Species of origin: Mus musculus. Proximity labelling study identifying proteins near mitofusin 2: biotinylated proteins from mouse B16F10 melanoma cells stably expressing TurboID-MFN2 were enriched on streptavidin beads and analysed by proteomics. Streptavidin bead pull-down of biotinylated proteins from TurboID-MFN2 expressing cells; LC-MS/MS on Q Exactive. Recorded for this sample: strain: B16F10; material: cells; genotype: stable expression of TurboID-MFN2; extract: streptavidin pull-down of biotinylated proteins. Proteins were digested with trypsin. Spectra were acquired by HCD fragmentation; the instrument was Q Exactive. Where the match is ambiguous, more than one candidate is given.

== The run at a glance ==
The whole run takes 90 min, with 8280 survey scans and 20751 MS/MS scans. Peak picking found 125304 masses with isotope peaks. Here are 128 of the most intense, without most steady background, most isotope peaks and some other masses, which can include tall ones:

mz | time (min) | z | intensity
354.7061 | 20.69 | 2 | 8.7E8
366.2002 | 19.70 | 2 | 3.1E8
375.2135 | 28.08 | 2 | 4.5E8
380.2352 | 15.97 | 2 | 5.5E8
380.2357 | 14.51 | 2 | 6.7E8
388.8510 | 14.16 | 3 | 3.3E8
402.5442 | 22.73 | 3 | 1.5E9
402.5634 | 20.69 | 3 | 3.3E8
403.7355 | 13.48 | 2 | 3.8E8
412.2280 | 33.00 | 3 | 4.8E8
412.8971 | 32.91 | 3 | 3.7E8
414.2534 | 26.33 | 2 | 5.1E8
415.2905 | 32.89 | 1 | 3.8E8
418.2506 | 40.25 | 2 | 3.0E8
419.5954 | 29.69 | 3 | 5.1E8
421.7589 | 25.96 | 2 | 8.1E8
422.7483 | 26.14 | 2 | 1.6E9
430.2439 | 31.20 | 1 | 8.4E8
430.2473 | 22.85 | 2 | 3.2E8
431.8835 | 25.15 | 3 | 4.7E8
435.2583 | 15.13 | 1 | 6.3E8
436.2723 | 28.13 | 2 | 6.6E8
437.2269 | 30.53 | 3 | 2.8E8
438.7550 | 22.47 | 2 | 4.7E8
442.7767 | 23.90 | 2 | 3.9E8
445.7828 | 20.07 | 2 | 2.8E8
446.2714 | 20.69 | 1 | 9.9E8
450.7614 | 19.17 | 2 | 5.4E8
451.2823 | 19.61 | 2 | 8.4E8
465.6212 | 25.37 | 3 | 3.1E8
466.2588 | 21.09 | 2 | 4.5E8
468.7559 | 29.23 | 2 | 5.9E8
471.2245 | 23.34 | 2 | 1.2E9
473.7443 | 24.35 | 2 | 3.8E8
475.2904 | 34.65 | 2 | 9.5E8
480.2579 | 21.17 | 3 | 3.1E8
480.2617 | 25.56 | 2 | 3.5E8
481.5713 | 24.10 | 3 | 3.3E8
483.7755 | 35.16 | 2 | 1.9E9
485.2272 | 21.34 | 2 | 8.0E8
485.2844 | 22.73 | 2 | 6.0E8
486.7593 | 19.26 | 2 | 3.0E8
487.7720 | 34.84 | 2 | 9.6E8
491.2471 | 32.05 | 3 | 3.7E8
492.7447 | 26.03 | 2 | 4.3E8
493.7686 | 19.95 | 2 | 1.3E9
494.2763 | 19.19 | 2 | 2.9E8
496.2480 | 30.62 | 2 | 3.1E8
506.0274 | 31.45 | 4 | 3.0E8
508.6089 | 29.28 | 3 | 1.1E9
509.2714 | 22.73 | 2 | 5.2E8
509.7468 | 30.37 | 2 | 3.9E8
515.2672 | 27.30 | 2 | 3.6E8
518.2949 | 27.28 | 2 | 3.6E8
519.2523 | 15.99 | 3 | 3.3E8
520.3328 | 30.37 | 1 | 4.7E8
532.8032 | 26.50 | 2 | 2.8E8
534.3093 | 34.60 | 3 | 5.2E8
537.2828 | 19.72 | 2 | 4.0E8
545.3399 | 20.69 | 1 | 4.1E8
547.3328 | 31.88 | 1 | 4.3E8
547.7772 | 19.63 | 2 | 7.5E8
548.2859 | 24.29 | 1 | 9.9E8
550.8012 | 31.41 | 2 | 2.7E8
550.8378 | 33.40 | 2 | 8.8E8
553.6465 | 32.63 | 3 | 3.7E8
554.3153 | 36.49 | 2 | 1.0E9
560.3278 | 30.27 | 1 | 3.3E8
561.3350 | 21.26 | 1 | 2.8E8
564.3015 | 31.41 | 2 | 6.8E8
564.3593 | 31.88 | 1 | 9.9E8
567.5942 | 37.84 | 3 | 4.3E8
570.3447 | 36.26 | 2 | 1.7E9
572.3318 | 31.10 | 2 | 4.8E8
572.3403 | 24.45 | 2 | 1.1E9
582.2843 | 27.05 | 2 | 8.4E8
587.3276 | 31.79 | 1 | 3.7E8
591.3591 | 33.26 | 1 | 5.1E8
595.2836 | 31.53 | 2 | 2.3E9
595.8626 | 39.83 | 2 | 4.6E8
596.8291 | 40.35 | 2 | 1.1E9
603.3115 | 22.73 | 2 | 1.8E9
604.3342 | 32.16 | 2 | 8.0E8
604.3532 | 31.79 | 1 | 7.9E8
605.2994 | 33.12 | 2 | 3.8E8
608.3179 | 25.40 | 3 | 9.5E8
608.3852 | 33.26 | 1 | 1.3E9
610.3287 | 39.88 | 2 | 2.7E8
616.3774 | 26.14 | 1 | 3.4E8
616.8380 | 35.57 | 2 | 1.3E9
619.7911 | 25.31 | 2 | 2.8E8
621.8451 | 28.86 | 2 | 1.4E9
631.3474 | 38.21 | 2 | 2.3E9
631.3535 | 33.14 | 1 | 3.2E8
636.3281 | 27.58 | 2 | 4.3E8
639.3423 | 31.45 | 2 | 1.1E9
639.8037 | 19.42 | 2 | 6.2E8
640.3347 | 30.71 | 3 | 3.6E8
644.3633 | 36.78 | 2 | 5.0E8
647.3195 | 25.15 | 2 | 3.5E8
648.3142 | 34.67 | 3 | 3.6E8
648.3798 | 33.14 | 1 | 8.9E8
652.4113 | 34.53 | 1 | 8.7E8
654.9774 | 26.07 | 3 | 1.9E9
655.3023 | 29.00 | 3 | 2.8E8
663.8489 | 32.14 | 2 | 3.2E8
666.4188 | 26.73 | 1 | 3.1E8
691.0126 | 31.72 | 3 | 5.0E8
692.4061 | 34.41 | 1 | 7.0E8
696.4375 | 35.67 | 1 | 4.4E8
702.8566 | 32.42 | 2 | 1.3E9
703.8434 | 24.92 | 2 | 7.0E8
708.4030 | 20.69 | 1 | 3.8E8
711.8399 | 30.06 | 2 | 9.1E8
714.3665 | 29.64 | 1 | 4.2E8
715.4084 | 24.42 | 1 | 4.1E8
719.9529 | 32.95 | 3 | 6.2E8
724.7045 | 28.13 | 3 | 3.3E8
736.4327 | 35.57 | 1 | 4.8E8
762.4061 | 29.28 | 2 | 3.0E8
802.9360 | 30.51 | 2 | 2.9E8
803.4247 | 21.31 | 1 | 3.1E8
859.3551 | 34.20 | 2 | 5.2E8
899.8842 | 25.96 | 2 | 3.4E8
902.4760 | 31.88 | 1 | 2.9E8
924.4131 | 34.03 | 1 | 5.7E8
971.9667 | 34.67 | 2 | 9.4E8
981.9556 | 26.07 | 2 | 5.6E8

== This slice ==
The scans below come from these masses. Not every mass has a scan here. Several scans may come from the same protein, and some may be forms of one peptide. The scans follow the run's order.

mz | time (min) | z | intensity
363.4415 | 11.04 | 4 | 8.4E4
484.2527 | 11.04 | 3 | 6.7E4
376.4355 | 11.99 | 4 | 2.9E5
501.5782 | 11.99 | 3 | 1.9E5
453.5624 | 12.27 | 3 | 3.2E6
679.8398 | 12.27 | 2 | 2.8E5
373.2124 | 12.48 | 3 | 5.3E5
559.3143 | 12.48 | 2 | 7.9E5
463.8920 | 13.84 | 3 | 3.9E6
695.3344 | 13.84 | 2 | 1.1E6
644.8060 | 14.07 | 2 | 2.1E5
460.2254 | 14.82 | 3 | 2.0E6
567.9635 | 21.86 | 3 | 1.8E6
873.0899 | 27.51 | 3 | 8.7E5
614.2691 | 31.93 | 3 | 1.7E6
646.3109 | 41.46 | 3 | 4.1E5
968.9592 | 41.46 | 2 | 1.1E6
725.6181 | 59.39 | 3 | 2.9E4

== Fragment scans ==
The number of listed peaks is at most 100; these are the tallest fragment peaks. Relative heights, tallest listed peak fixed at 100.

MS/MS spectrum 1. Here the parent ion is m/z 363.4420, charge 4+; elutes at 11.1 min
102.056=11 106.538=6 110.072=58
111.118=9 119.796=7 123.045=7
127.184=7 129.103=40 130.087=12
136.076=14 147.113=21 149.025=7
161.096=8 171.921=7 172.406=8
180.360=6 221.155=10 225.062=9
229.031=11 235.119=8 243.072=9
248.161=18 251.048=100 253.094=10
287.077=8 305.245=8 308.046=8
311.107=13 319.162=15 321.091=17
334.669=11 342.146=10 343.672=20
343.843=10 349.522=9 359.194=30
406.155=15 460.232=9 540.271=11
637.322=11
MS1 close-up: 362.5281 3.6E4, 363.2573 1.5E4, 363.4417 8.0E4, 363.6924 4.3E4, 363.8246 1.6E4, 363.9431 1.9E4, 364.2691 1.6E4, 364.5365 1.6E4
Candidate: KPHDHKAPYETK [very likely]
Annotation: immonium H 110.072 | y(1)-H2O 129.103 | y(3)-H2O 359.194 | y(1) 147.113 | y(2) 248.161 | y(5) 2+ 319.162 | immonium Y 136.076 | y(1)-NH3 130.087 | y(5) 637.322 | immonium E 102.056 | y(4) 540.271 | b(4)-H2O 460.232

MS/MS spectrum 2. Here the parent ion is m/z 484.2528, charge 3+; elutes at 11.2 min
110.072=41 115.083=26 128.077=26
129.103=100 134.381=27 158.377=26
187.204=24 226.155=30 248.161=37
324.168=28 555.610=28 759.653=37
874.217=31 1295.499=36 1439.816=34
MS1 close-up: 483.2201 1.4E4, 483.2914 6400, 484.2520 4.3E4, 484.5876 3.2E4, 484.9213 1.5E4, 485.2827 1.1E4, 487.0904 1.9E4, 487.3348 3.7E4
Candidate: KPHDHKAPYETK [toss-up]
Annotation: y(1)-H2O 129.103 | immonium H 110.072 | y(2) 248.161 | b(2) 226.155

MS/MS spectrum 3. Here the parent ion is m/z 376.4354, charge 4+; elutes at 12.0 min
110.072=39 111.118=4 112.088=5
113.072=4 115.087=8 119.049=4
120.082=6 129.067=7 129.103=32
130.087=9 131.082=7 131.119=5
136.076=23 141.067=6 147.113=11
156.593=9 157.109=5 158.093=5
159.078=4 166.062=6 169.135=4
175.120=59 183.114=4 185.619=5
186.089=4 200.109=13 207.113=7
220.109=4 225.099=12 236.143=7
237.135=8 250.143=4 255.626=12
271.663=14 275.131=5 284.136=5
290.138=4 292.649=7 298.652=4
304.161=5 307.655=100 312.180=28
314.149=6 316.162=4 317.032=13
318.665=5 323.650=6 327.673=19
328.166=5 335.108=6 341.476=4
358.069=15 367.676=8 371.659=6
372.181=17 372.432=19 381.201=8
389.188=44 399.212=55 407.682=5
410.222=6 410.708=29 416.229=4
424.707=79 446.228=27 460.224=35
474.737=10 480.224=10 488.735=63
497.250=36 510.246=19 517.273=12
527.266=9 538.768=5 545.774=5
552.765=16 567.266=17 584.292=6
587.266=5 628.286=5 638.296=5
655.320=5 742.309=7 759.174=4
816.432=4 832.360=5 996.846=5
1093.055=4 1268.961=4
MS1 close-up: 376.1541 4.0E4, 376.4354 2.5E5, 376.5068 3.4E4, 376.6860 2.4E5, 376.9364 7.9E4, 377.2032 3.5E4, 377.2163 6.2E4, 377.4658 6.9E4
Candidate: GRREDYAAGQSHR [near certain]
Annotation: b(5) 2+ 307.655 | b(7) 2+ 424.707 | b(9) 2+ 488.735 | y(1) 175.120 | y(3) 399.212 | b(6) 2+ 389.188 | immonium H 110.072 | b(8) 2+ 460.224 | y(2) 312.180 | immonium Y 136.076 | parent-NH3 4+ 13C 372.432 | y(4)-NH3 510.246 | y(5)-NH3 567.266 | parent-NH3 4+ 372.181 | b(10) 2+ 552.765 | y(3) 2+ 200.109 | y(4)-NH3 2+ 255.626 | internal SH 225.099 | b(9)-NH3 2+ 480.224 | y(2) 2+ 156.593 | y(4) 527.266 | y(3)-H2O 381.201 | internal AG 129.067 | y(5) 2+ 292.649 | y(5) 584.292 | immonium R-NH3 112.088 | y(6) 2+ 328.166 | y(1)-H2O 157.109 | b(3) 2+ 185.619 | y(1)-NH3 158.093 | y(5)-NH3 2+ 284.136 | b(4) 2+ 250.143 | b(5)-H2O 2+ 298.652 | internal GQ 186.089

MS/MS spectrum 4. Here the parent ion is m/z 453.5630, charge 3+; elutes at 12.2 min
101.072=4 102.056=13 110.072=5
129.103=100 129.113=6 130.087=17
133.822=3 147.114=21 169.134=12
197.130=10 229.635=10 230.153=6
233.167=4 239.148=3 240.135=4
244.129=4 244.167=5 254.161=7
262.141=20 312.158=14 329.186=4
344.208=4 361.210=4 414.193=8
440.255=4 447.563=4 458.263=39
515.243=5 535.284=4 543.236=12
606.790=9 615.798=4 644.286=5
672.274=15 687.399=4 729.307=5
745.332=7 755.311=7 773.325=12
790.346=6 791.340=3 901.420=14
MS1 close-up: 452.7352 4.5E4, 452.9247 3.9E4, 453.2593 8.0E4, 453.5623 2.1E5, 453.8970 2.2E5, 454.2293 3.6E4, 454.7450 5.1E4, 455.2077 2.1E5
Candidate: RPC(cam)EETKPVDK [near certain]
Annotation: y(1)-H2O 129.103 | y(4) 458.263 | y(1) 147.114 | y(2) 262.141 | y(1)-NH3 130.087 | b(5) 672.274 | internal PVD 312.158 | b(7) 901.420 | immonium E 102.056 | internal PV-CO 169.134 | b(4) 543.236 | b(6) 773.325 | internal PV 197.130 | y(4) 2+ 229.635 | b(10) 2+ 606.790 | b(3) 414.193 | b(6)-H2O 755.311 | b(2) 254.161 | a(6) 745.332 | internal TK 230.153 | a(1) 129.113 | a(4) 515.243 | a(5) 644.286 | y(6) 687.399 | y(4)-H2O 440.255 | y(6) 2+ 344.208 | y(2)-H2O 244.129 | y(3) 361.210 | parent-H2O 3+ 447.563

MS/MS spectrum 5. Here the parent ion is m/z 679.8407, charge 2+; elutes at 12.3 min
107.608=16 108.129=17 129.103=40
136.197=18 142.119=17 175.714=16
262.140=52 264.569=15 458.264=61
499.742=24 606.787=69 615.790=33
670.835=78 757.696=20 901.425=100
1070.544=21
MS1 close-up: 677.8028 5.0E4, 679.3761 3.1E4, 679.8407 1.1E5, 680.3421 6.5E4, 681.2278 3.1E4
Same neutral mass as scan 4, at another charge and at about the same time. Recurring here: scan 4's b(7), b(10) 2+, y(2) and y(4).
Candidate: RPC(cam)EETKPVDK [very likely]
Annotation: b(7) 901.425 | parent-H2O 2+ 670.835 | b(10) 2+ 606.787 | y(4) 458.264 | y(2) 262.140 | y(1)-H2O 129.103 | b(8) 2+ 499.742

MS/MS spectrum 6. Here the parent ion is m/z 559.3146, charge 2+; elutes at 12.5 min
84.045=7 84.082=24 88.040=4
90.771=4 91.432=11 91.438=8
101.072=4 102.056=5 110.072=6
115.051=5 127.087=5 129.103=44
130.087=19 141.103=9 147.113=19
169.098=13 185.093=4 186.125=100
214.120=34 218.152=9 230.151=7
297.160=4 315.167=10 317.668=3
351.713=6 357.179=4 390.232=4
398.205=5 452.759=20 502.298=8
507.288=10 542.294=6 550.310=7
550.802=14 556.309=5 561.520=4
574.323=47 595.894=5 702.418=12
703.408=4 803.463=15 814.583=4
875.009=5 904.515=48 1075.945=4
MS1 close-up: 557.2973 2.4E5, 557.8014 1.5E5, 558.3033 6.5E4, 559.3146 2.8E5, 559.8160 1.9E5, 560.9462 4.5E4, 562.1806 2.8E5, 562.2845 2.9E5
Candidate: NVTTKPSATAK [near certain]
Annotation: a(2) 186.125 | y(9) 904.515 | y(6) 574.323 | y(1)-H2O 129.103 | b(2) 214.120 | immonium K-NH3 84.082 | y(9) 2+ 452.759 | y(1) 147.113 | y(1)-NH3 130.087 | y(8) 803.463 | parent-NH3 2+ 550.802 | y(7) 702.418 | b(3) 315.167 | y(2) 218.152 | y(10) 2+ 502.298 | parent-H2O 2+ 550.310 | internal TK 230.151 | y(7) 2+ 351.713 | y(6)-H2O 556.309 | b(4)-H2O 398.205 | internal PS 185.093 | internal PSAT 357.179 | y(4) 390.232 | b(3)-H2O 297.160

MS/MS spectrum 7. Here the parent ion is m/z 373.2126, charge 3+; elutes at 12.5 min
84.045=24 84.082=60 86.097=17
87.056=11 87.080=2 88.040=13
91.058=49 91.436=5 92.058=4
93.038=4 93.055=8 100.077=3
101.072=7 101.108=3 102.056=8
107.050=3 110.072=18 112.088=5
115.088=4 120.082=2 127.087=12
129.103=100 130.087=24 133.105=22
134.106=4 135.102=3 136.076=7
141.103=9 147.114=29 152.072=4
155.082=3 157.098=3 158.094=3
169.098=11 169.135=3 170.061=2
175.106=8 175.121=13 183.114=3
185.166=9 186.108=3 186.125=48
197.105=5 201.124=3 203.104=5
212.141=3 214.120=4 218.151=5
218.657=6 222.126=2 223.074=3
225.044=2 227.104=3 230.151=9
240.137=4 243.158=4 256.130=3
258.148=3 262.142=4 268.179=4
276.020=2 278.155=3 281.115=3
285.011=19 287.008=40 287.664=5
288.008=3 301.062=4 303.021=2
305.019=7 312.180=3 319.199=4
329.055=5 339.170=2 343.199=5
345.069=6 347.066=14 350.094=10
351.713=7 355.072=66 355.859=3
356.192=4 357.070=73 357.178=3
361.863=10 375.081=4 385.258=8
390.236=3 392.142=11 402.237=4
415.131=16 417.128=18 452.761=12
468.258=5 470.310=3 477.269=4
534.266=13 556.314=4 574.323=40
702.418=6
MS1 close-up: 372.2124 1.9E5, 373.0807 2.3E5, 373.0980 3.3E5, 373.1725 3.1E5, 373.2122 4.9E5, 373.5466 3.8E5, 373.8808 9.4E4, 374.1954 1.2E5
Same neutral mass as scan 6, at another charge and at about the same time. Recurring here: scan 6's b(2), y(1), y(2), y(4), y(6), y(7), y(7) 2+ and y(9) 2+.
Candidate: NVTTKPSATAK [near certain]
Annotation: y(1)-H2O 129.103 | immonium K-NH3 84.082 | a(2) 186.125 | y(6) 574.323 | y(1) 147.114 | y(1)-NH3 130.087 | y(9) 2+ 452.761 | a(1) 87.056 | y(7) 2+ 351.713 | y(7) 702.418 | y(6) 2+ 287.664 | y(2) 218.151 | y(7)-NH3 2+ 343.199 | y(3) 319.199 | b(2) 214.120 | y(5) 477.269 | b(7)-NH3 2+ 356.192 | y(6)-H2O 556.314 | y(8) 2+ 402.237 | immonium K 101.108 | internal PSAT 357.178 | b(6)-H2O 2+ 312.180 | y(4) 390.236 | internal PSA 256.130 | y(2)-NH3 201.124

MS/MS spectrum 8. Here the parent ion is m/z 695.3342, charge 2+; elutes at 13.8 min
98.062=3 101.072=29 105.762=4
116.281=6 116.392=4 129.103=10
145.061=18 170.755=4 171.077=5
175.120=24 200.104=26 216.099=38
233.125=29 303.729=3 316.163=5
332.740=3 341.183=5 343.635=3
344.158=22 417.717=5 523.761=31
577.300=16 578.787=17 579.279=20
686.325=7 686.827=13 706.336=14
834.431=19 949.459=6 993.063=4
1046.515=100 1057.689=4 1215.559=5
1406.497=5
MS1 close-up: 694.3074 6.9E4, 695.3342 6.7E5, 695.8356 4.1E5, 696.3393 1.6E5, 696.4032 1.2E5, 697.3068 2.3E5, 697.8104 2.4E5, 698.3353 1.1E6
Candidate: SGAQPDKESTVDR [near certain]
Annotation: y(9) 1046.515 | b(3) 216.099 | y(9) 2+ 523.761 | immonium Q 101.072 | internal AQ 200.104 | y(1) 175.120 | b(4) 344.158 | y(10)-NH3 2+ 579.279 | y(7) 834.431 | b(2) 145.061 | y(10)-H2O 2+ 578.787 | y(5) 577.300 | y(6) 706.336 | parent-NH3 2+ 686.827 | parent-H2O 2+ 686.325 | y(8) 949.459 | b(12) 1215.559 | a(4) 316.163 | internal PDK 341.183 | y(7) 2+ 417.717

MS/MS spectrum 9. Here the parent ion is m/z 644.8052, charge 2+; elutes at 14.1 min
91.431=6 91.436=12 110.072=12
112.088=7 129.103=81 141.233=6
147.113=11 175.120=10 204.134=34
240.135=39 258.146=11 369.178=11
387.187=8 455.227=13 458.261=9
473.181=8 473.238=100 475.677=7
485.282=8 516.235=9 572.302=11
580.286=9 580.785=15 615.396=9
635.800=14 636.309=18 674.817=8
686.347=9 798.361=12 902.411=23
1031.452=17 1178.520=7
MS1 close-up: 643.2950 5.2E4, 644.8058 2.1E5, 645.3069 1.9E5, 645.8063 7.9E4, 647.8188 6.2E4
Candidate: EKESENVPGDGK [near certain]
Annotation: y(5) 473.238 | y(1)-H2O 129.103 | b(2)-H2O 240.135 | y(2) 204.134 | y(9) 902.411 | y(10) 1031.452 | parent-H2O 2+ 635.800 | y(5)-H2O 455.227 | b(7)-H2O 798.361 | y(1) 147.113 | b(3)-H2O 369.178 | y(6) 572.302 | b(2) 258.146 | y(11) 2+ 580.286 | y(10) 2+ 516.235 | y(7) 686.347 | b(3) 387.187

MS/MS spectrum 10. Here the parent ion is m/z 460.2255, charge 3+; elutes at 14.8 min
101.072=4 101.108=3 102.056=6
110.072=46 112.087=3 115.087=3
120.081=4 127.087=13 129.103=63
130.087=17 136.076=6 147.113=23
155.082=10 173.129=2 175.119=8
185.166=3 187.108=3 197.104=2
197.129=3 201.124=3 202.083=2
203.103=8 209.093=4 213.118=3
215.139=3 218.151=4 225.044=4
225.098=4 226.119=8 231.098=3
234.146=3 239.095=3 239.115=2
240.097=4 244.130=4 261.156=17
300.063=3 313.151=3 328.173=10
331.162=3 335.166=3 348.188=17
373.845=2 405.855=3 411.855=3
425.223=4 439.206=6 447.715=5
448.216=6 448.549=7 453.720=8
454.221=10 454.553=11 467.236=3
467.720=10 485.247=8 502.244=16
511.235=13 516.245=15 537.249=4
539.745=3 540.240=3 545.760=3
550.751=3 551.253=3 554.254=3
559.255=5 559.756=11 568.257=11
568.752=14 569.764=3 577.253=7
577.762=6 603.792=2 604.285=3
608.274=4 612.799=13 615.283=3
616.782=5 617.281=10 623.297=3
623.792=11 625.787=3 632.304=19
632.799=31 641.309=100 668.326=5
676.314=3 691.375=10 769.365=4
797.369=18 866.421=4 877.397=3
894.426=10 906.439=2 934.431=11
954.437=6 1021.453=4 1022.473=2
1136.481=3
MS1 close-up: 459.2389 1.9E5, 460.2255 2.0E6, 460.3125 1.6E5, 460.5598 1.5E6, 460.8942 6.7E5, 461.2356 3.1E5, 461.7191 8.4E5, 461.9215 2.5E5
Candidate: PGGGRPGWEHSNK [near certain]
Annotation: y(12) 2+ 641.309 | y(1)-H2O 129.103 | immonium H 110.072 | y(12)-NH3 2+ 632.799 | y(1) 147.113 | y(12)-H2O 2+ 632.304 | y(1)-NH3 130.087 | y(2) 261.156 | y(3) 348.188 | b(10) 2+ 516.245 | a(2) 127.087 | y(11) 2+ 612.799 | parent-NH3 3+ 454.553 | b(11) 2+ 559.756 | parent-H2O 3+ 454.221 | internal GGGR 328.173 | b(9) 894.426 | b(2) 155.082 | y(4) 485.247 | y(8) 954.437 | immonium E 102.056 | b(9)-NH3 2+ 439.206 | b(12) 2+ 616.782 | b(9) 2+ 447.715 | y(2)-NH3 244.130 | b(5) 425.223 | b(12)-NH3 2+ 608.274 | internal HS 225.098 | y(11)-NH3 2+ 604.285 | b(5) 2+ 213.118 | y(3)-NH3 331.162 | b(11)-NH3 2+ 551.253 | b(11)-H2O 2+ 550.751 | immonium K 101.108 | immonium R-NH3 112.087 | b(9)-NH3 877.397 | y(4)-H2O 467.236 | y(11)-H2O 2+ 603.792 | internal SN 202.083 | internal HS-CO 197.104

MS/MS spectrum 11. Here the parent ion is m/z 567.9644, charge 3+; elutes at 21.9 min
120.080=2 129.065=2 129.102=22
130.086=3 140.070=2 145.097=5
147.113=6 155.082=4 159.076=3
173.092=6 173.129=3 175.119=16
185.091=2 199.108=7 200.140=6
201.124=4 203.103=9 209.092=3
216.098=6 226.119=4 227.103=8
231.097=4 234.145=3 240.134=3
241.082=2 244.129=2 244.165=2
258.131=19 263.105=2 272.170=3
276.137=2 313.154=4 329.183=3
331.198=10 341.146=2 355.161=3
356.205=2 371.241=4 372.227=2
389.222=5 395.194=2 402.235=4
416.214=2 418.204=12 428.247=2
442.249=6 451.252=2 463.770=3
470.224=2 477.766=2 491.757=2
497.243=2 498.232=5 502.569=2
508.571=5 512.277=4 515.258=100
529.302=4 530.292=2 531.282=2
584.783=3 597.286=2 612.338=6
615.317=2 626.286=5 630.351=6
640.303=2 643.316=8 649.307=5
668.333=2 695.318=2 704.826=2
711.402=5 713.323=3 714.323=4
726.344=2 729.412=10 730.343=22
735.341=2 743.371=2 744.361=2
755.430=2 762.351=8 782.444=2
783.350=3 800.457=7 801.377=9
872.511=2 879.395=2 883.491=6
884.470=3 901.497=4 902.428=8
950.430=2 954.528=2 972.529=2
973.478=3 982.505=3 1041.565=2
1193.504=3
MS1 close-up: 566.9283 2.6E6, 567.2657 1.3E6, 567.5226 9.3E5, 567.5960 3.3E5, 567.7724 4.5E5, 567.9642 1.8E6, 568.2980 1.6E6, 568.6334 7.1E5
Candidate: AKESLTVATASQPGADR [near certain]
Annotation: y(5) 515.258 | y(7) 730.343 | y(5) 2+ 258.131 | y(1) 175.119 | y(4) 418.204 | b(7) 729.412 | y(8) 801.377 | y(9) 902.428 | y(6) 643.316 | b(8) 800.457 | b(6) 630.351 | b(6)-H2O 612.338 | b(9)-H2O 883.491 | b(9)-H2O 2+ 442.249 | internal SQ 216.098 | internal AT 173.092 | b(2) 200.140 | y(6)-NH3 626.286 | y(5)-NH3 498.232 | b(7)-H2O 711.402 | internal AT-CO 145.097 | b(9) 901.497 | internal PG 155.082 | b(5) 529.302 | y(6)-H2O 2+ 313.154 | internal QP 226.119 | b(5)-NH3 512.277 | internal SL 201.124 | internal SL-CO 173.129 | y(10) 973.478 | y(7)-NH3 713.323 | b(9)-NH3 884.470 | internal AS 159.076 | b(3) 329.183 | b(9) 2+ 451.252 | b(8)-H2O 782.444 | internal PGAD 341.146 | b(10)-H2O 2+ 477.766 | b(10)-H2O 954.528 | y(5)-H2O 497.243 | b(11)-H2O 1041.565 | b(10) 972.529 | internal GA 129.065 | b(11) 2+ 530.292 | internal ATA 244.129 | y(15)-NH3 2+ 743.371 | b(7)-H2O 2+ 356.205 | b(4) 416.214

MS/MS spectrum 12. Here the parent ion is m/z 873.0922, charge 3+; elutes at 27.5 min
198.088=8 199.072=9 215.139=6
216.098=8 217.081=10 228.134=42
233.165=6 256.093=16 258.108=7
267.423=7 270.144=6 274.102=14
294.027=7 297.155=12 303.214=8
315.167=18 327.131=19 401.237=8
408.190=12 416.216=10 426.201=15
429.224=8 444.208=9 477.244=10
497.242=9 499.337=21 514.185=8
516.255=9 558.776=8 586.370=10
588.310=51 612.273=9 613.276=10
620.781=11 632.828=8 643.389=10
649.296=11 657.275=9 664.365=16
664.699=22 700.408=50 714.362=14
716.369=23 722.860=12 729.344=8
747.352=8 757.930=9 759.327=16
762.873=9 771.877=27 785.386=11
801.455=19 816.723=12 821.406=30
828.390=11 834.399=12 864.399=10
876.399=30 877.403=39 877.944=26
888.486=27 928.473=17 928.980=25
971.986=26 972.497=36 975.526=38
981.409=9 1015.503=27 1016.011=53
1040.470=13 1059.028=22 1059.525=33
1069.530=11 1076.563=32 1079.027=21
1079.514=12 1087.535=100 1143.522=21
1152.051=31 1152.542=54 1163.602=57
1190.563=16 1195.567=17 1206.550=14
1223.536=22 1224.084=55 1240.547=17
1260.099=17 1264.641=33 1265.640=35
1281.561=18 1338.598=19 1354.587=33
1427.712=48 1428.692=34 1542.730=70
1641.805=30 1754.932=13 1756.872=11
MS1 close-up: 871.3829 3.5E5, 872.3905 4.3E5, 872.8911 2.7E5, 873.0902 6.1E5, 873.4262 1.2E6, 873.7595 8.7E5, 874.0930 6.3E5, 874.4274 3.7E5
Candidate: VAGSEGSSSTLVDYTSTSSTGGSPVRK [near certain]
Annotation: y(22) 2+ 1087.535 | y(15) 1542.730 | y(12) 1163.602 | y(25) 2+ 1224.084 | y(20) 2+ 13C 1016.011 | y(7) 700.408 | y(14) 1427.712 | b(3) 228.134 | y(10) 975.526 | y(13) 13C 1265.640 | y(13) 1264.641 | y(11)-NH3 1059.525 | y(11) 1076.563 | y(23) 2+ 1152.051 | y(16) 2+ 821.406 | y(16) 1641.805 | y(20) 2+ 1015.503 | y(9) 888.486 | y(15) 2+ 771.877 | y(19) 2+ 971.986 | y(17) 2+ 877.944 | y(18) 2+ 13C 928.980 | y(21) 2+ 1059.028 | y(22)-NH3 2+ 1079.027 | y(23)-NH3 2+ 1143.522 | y(4) 499.337 | y(8) 801.455 | b(4) 315.167 | y(18) 2+ 928.473 | y(24) 2+ 1195.567 | internal GSE-H2O 256.093 | b(13) 1190.563 | b(5)-H2O 426.201 | y(14) 2+ 714.362 | internal GSE 274.102 | b(4)-H2O 297.155 | a(5) 416.216 | internal SE 217.081 | y(5) 586.370 | y(6) 643.389 | b(8)-H2O 657.275 | internal SE-H2O 199.072 | b(5) 444.208 | y(15)-H2O 2+ 762.873 | y(13) 2+ 632.828 | y(2) 303.214 | internal AGS-H2O 198.088 | internal AGS 216.098 | y(8) 2+ 401.237 | internal TL 215.139

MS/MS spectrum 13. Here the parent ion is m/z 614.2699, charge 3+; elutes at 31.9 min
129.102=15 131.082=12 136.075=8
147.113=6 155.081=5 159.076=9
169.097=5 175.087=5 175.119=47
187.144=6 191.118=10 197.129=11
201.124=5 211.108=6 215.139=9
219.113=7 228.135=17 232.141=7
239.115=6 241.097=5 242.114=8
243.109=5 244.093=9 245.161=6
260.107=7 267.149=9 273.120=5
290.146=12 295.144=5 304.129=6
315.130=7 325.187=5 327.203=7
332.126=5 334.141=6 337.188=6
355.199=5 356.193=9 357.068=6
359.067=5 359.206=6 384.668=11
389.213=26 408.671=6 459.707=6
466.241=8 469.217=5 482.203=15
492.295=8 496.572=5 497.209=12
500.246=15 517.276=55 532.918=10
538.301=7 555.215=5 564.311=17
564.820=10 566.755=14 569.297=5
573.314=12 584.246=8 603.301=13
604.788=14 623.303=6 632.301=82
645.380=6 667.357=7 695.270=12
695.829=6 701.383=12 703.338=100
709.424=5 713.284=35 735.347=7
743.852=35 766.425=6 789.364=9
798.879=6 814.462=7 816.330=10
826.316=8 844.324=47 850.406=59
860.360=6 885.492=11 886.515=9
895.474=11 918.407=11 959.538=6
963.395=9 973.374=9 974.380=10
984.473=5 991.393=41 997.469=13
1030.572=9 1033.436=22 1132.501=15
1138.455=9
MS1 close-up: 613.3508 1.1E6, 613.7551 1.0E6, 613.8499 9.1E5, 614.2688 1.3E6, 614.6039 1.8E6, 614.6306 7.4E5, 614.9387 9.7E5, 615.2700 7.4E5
Candidate: SASNHSEMFFADQVDR [near certain]
Annotation: y(6) 703.338 | y(5) 632.301 | y(7) 850.406 | y(4) 517.276 | y(1) 175.119 | b(8) 844.324 | b(9) 991.393 | b(7) 713.284 | y(3) 389.213 | internal QV 228.135 | y(4)-NH3 500.246 | y(8) 997.469 | y(2) 290.146 | b(5) 497.209 | b(7)-H2O 695.270 | a(2) 131.082 | a(8) 816.330 | b(9)-H2O 13C 974.380 | internal FA-CO 191.118 | b(2) 159.076 | internal FF-CO 267.149 | a(9) 963.395 | b(10) 1138.455 | b(9)-H2O 973.374 | internal DQ 244.093 | b(8)-H2O 826.316 | b(6) 584.246 | internal FA 219.113 | internal ADQ 315.130 | internal FAD 334.141 | y(2)-NH3 273.120 | internal FF 295.144 | a(5) 469.217

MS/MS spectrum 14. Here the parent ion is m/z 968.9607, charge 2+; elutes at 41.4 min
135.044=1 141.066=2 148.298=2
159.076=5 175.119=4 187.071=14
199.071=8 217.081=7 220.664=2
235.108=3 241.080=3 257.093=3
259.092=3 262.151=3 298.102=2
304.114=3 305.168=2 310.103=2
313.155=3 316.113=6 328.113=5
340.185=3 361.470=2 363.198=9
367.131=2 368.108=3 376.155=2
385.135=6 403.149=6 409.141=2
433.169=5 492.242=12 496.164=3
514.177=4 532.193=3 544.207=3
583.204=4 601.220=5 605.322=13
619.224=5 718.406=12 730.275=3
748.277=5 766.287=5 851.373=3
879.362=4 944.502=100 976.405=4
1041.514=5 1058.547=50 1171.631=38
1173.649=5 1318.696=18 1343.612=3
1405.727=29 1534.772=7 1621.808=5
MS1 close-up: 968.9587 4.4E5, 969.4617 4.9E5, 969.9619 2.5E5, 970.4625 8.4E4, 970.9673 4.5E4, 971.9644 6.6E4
Candidate: GEESESFLNPELLETSR [near certain]
Annotation: y(8) 944.502 | y(9) 1058.547 | y(10) 1171.631 | y(12) 1405.727 | y(11) 1318.696 | b(2) 187.071 | y(5) 605.322 | y(4) 492.242 | y(6) 718.406 | y(3) 363.198 | internal ES-H2O 199.071 | y(13) 1534.772 | internal ES 217.081 | b(4) 403.149 | b(3) 316.113 | b(4)-H2O 385.135 | b(7)-H2O 748.277 | y(14) 1621.808 | b(7) 766.287 | a(2) 159.076 | y(9)-NH3 1041.514 | b(6) 619.224 | b(5)-H2O 514.177 | y(1) 175.119 | b(8) 879.362 | internal EE 259.092 | b(5) 532.193 | y(2) 262.151 | internal EE-H2O 241.080 | a(8) 851.373 | internal SES 304.114 | internal PEL 340.185 | internal SF 235.108 | b(3)-H2O 298.102

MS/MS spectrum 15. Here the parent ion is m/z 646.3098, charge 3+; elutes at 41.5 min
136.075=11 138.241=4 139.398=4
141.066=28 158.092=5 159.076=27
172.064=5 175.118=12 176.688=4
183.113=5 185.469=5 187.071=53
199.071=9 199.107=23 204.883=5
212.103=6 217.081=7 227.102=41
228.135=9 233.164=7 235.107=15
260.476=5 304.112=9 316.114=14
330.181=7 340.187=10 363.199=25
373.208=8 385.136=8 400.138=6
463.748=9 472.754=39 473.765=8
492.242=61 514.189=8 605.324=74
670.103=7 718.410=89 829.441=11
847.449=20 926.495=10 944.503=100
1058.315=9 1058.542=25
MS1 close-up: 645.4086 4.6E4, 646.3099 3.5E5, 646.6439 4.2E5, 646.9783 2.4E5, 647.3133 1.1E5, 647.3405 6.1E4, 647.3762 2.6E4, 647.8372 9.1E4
The same neutral mass as scan 14, in a different charge state and at about the same time. Recurring here: scan 14's b(3), y(1), y(3), y(4), y(5), y(6), y(8) and y(9).
Candidate: GEESESFLNPELLETSR [near certain]
Annotation: y(8) 944.503 | y(6) 718.410 | y(5) 605.324 | y(4) 492.242 | b(2) 187.071 | internal PE 227.102 | y(8) 2+ 472.754 | a(2) 159.076 | y(3) 363.199 | y(9) 1058.542 | internal PE-CO 199.107 | y(7) 847.449 | internal SF 235.107 | b(3) 316.114 | y(1) 175.118 | y(7)-H2O 829.441 | internal PEL 340.187 | y(8)-H2O 926.495 | internal SES 304.112 | internal ES-H2O 199.071 | y(8)-H2O 2+ 463.748 | internal LN 228.135 | b(4)-H2O 385.136 | internal ES 217.081 | internal NP 212.103 | y(1)-NH3 158.092

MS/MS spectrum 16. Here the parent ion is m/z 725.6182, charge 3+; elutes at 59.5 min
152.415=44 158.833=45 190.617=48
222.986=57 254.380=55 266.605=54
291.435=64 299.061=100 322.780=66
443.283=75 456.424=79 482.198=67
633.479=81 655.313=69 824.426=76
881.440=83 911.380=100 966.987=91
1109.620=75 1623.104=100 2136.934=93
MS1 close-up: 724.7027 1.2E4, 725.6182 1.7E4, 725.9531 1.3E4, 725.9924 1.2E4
Candidate: none found

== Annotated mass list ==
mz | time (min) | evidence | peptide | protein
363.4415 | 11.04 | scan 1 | KPHDHKAPYETK | Rbbp6
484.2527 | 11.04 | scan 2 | KPHDHKAPYETK (uncertain) | Rbbp6, if the peptide is right
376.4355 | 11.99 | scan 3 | GRREDYAAGQSHR | Rbbp6
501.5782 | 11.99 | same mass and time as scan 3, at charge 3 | GRREDYAAGQSHR | Rbbp6
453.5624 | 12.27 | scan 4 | RPC(cam)EETKPVDK | Rbbp6
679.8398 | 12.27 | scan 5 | RPC(cam)EETKPVDK | Rbbp6
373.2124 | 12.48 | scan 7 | NVTTKPSATAK | Rbbp6
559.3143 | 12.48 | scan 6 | NVTTKPSATAK | Rbbp6
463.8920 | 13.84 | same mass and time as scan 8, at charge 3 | SGAQPDKESTVDR | Rbbp6
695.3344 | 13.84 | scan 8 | SGAQPDKESTVDR | Rbbp6
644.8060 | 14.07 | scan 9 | EKESENVPGDGK | Rbbp6
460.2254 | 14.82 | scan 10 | PGGGRPGWEHSNK | Rbbp6
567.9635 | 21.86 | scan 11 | AKESLTVATASQPGADR | Rbbp6
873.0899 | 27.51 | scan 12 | VAGSEGSSSTLVDYTSTSSTGGSPVRK | Rbbp6
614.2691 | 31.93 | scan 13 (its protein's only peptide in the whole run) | SASNHSEMFFADQVDR | Phf2 (rests on one peptide)
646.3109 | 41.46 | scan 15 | GEESESFLNPELLETSR | Rbbp6
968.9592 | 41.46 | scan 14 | GEESESFLNPELLETSR | Rbbp6
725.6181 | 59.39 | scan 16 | no label | -

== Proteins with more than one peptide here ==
- Scans 1, 3, 4, 5, 6, 7, 8, 9, 10, 11, 12, 14 and 15: 10 peptides of E3 ubiquitin-protein ligase RBBP6 (Rbbp6, P97868). These scans cover residues 499-511, 879-891, 919-930, 943-959, 1256-1282, 1352-1362, 1422-1434, 1541-1563 and 1673-1689 of its 1790 residues. Scan 2 may belong here too.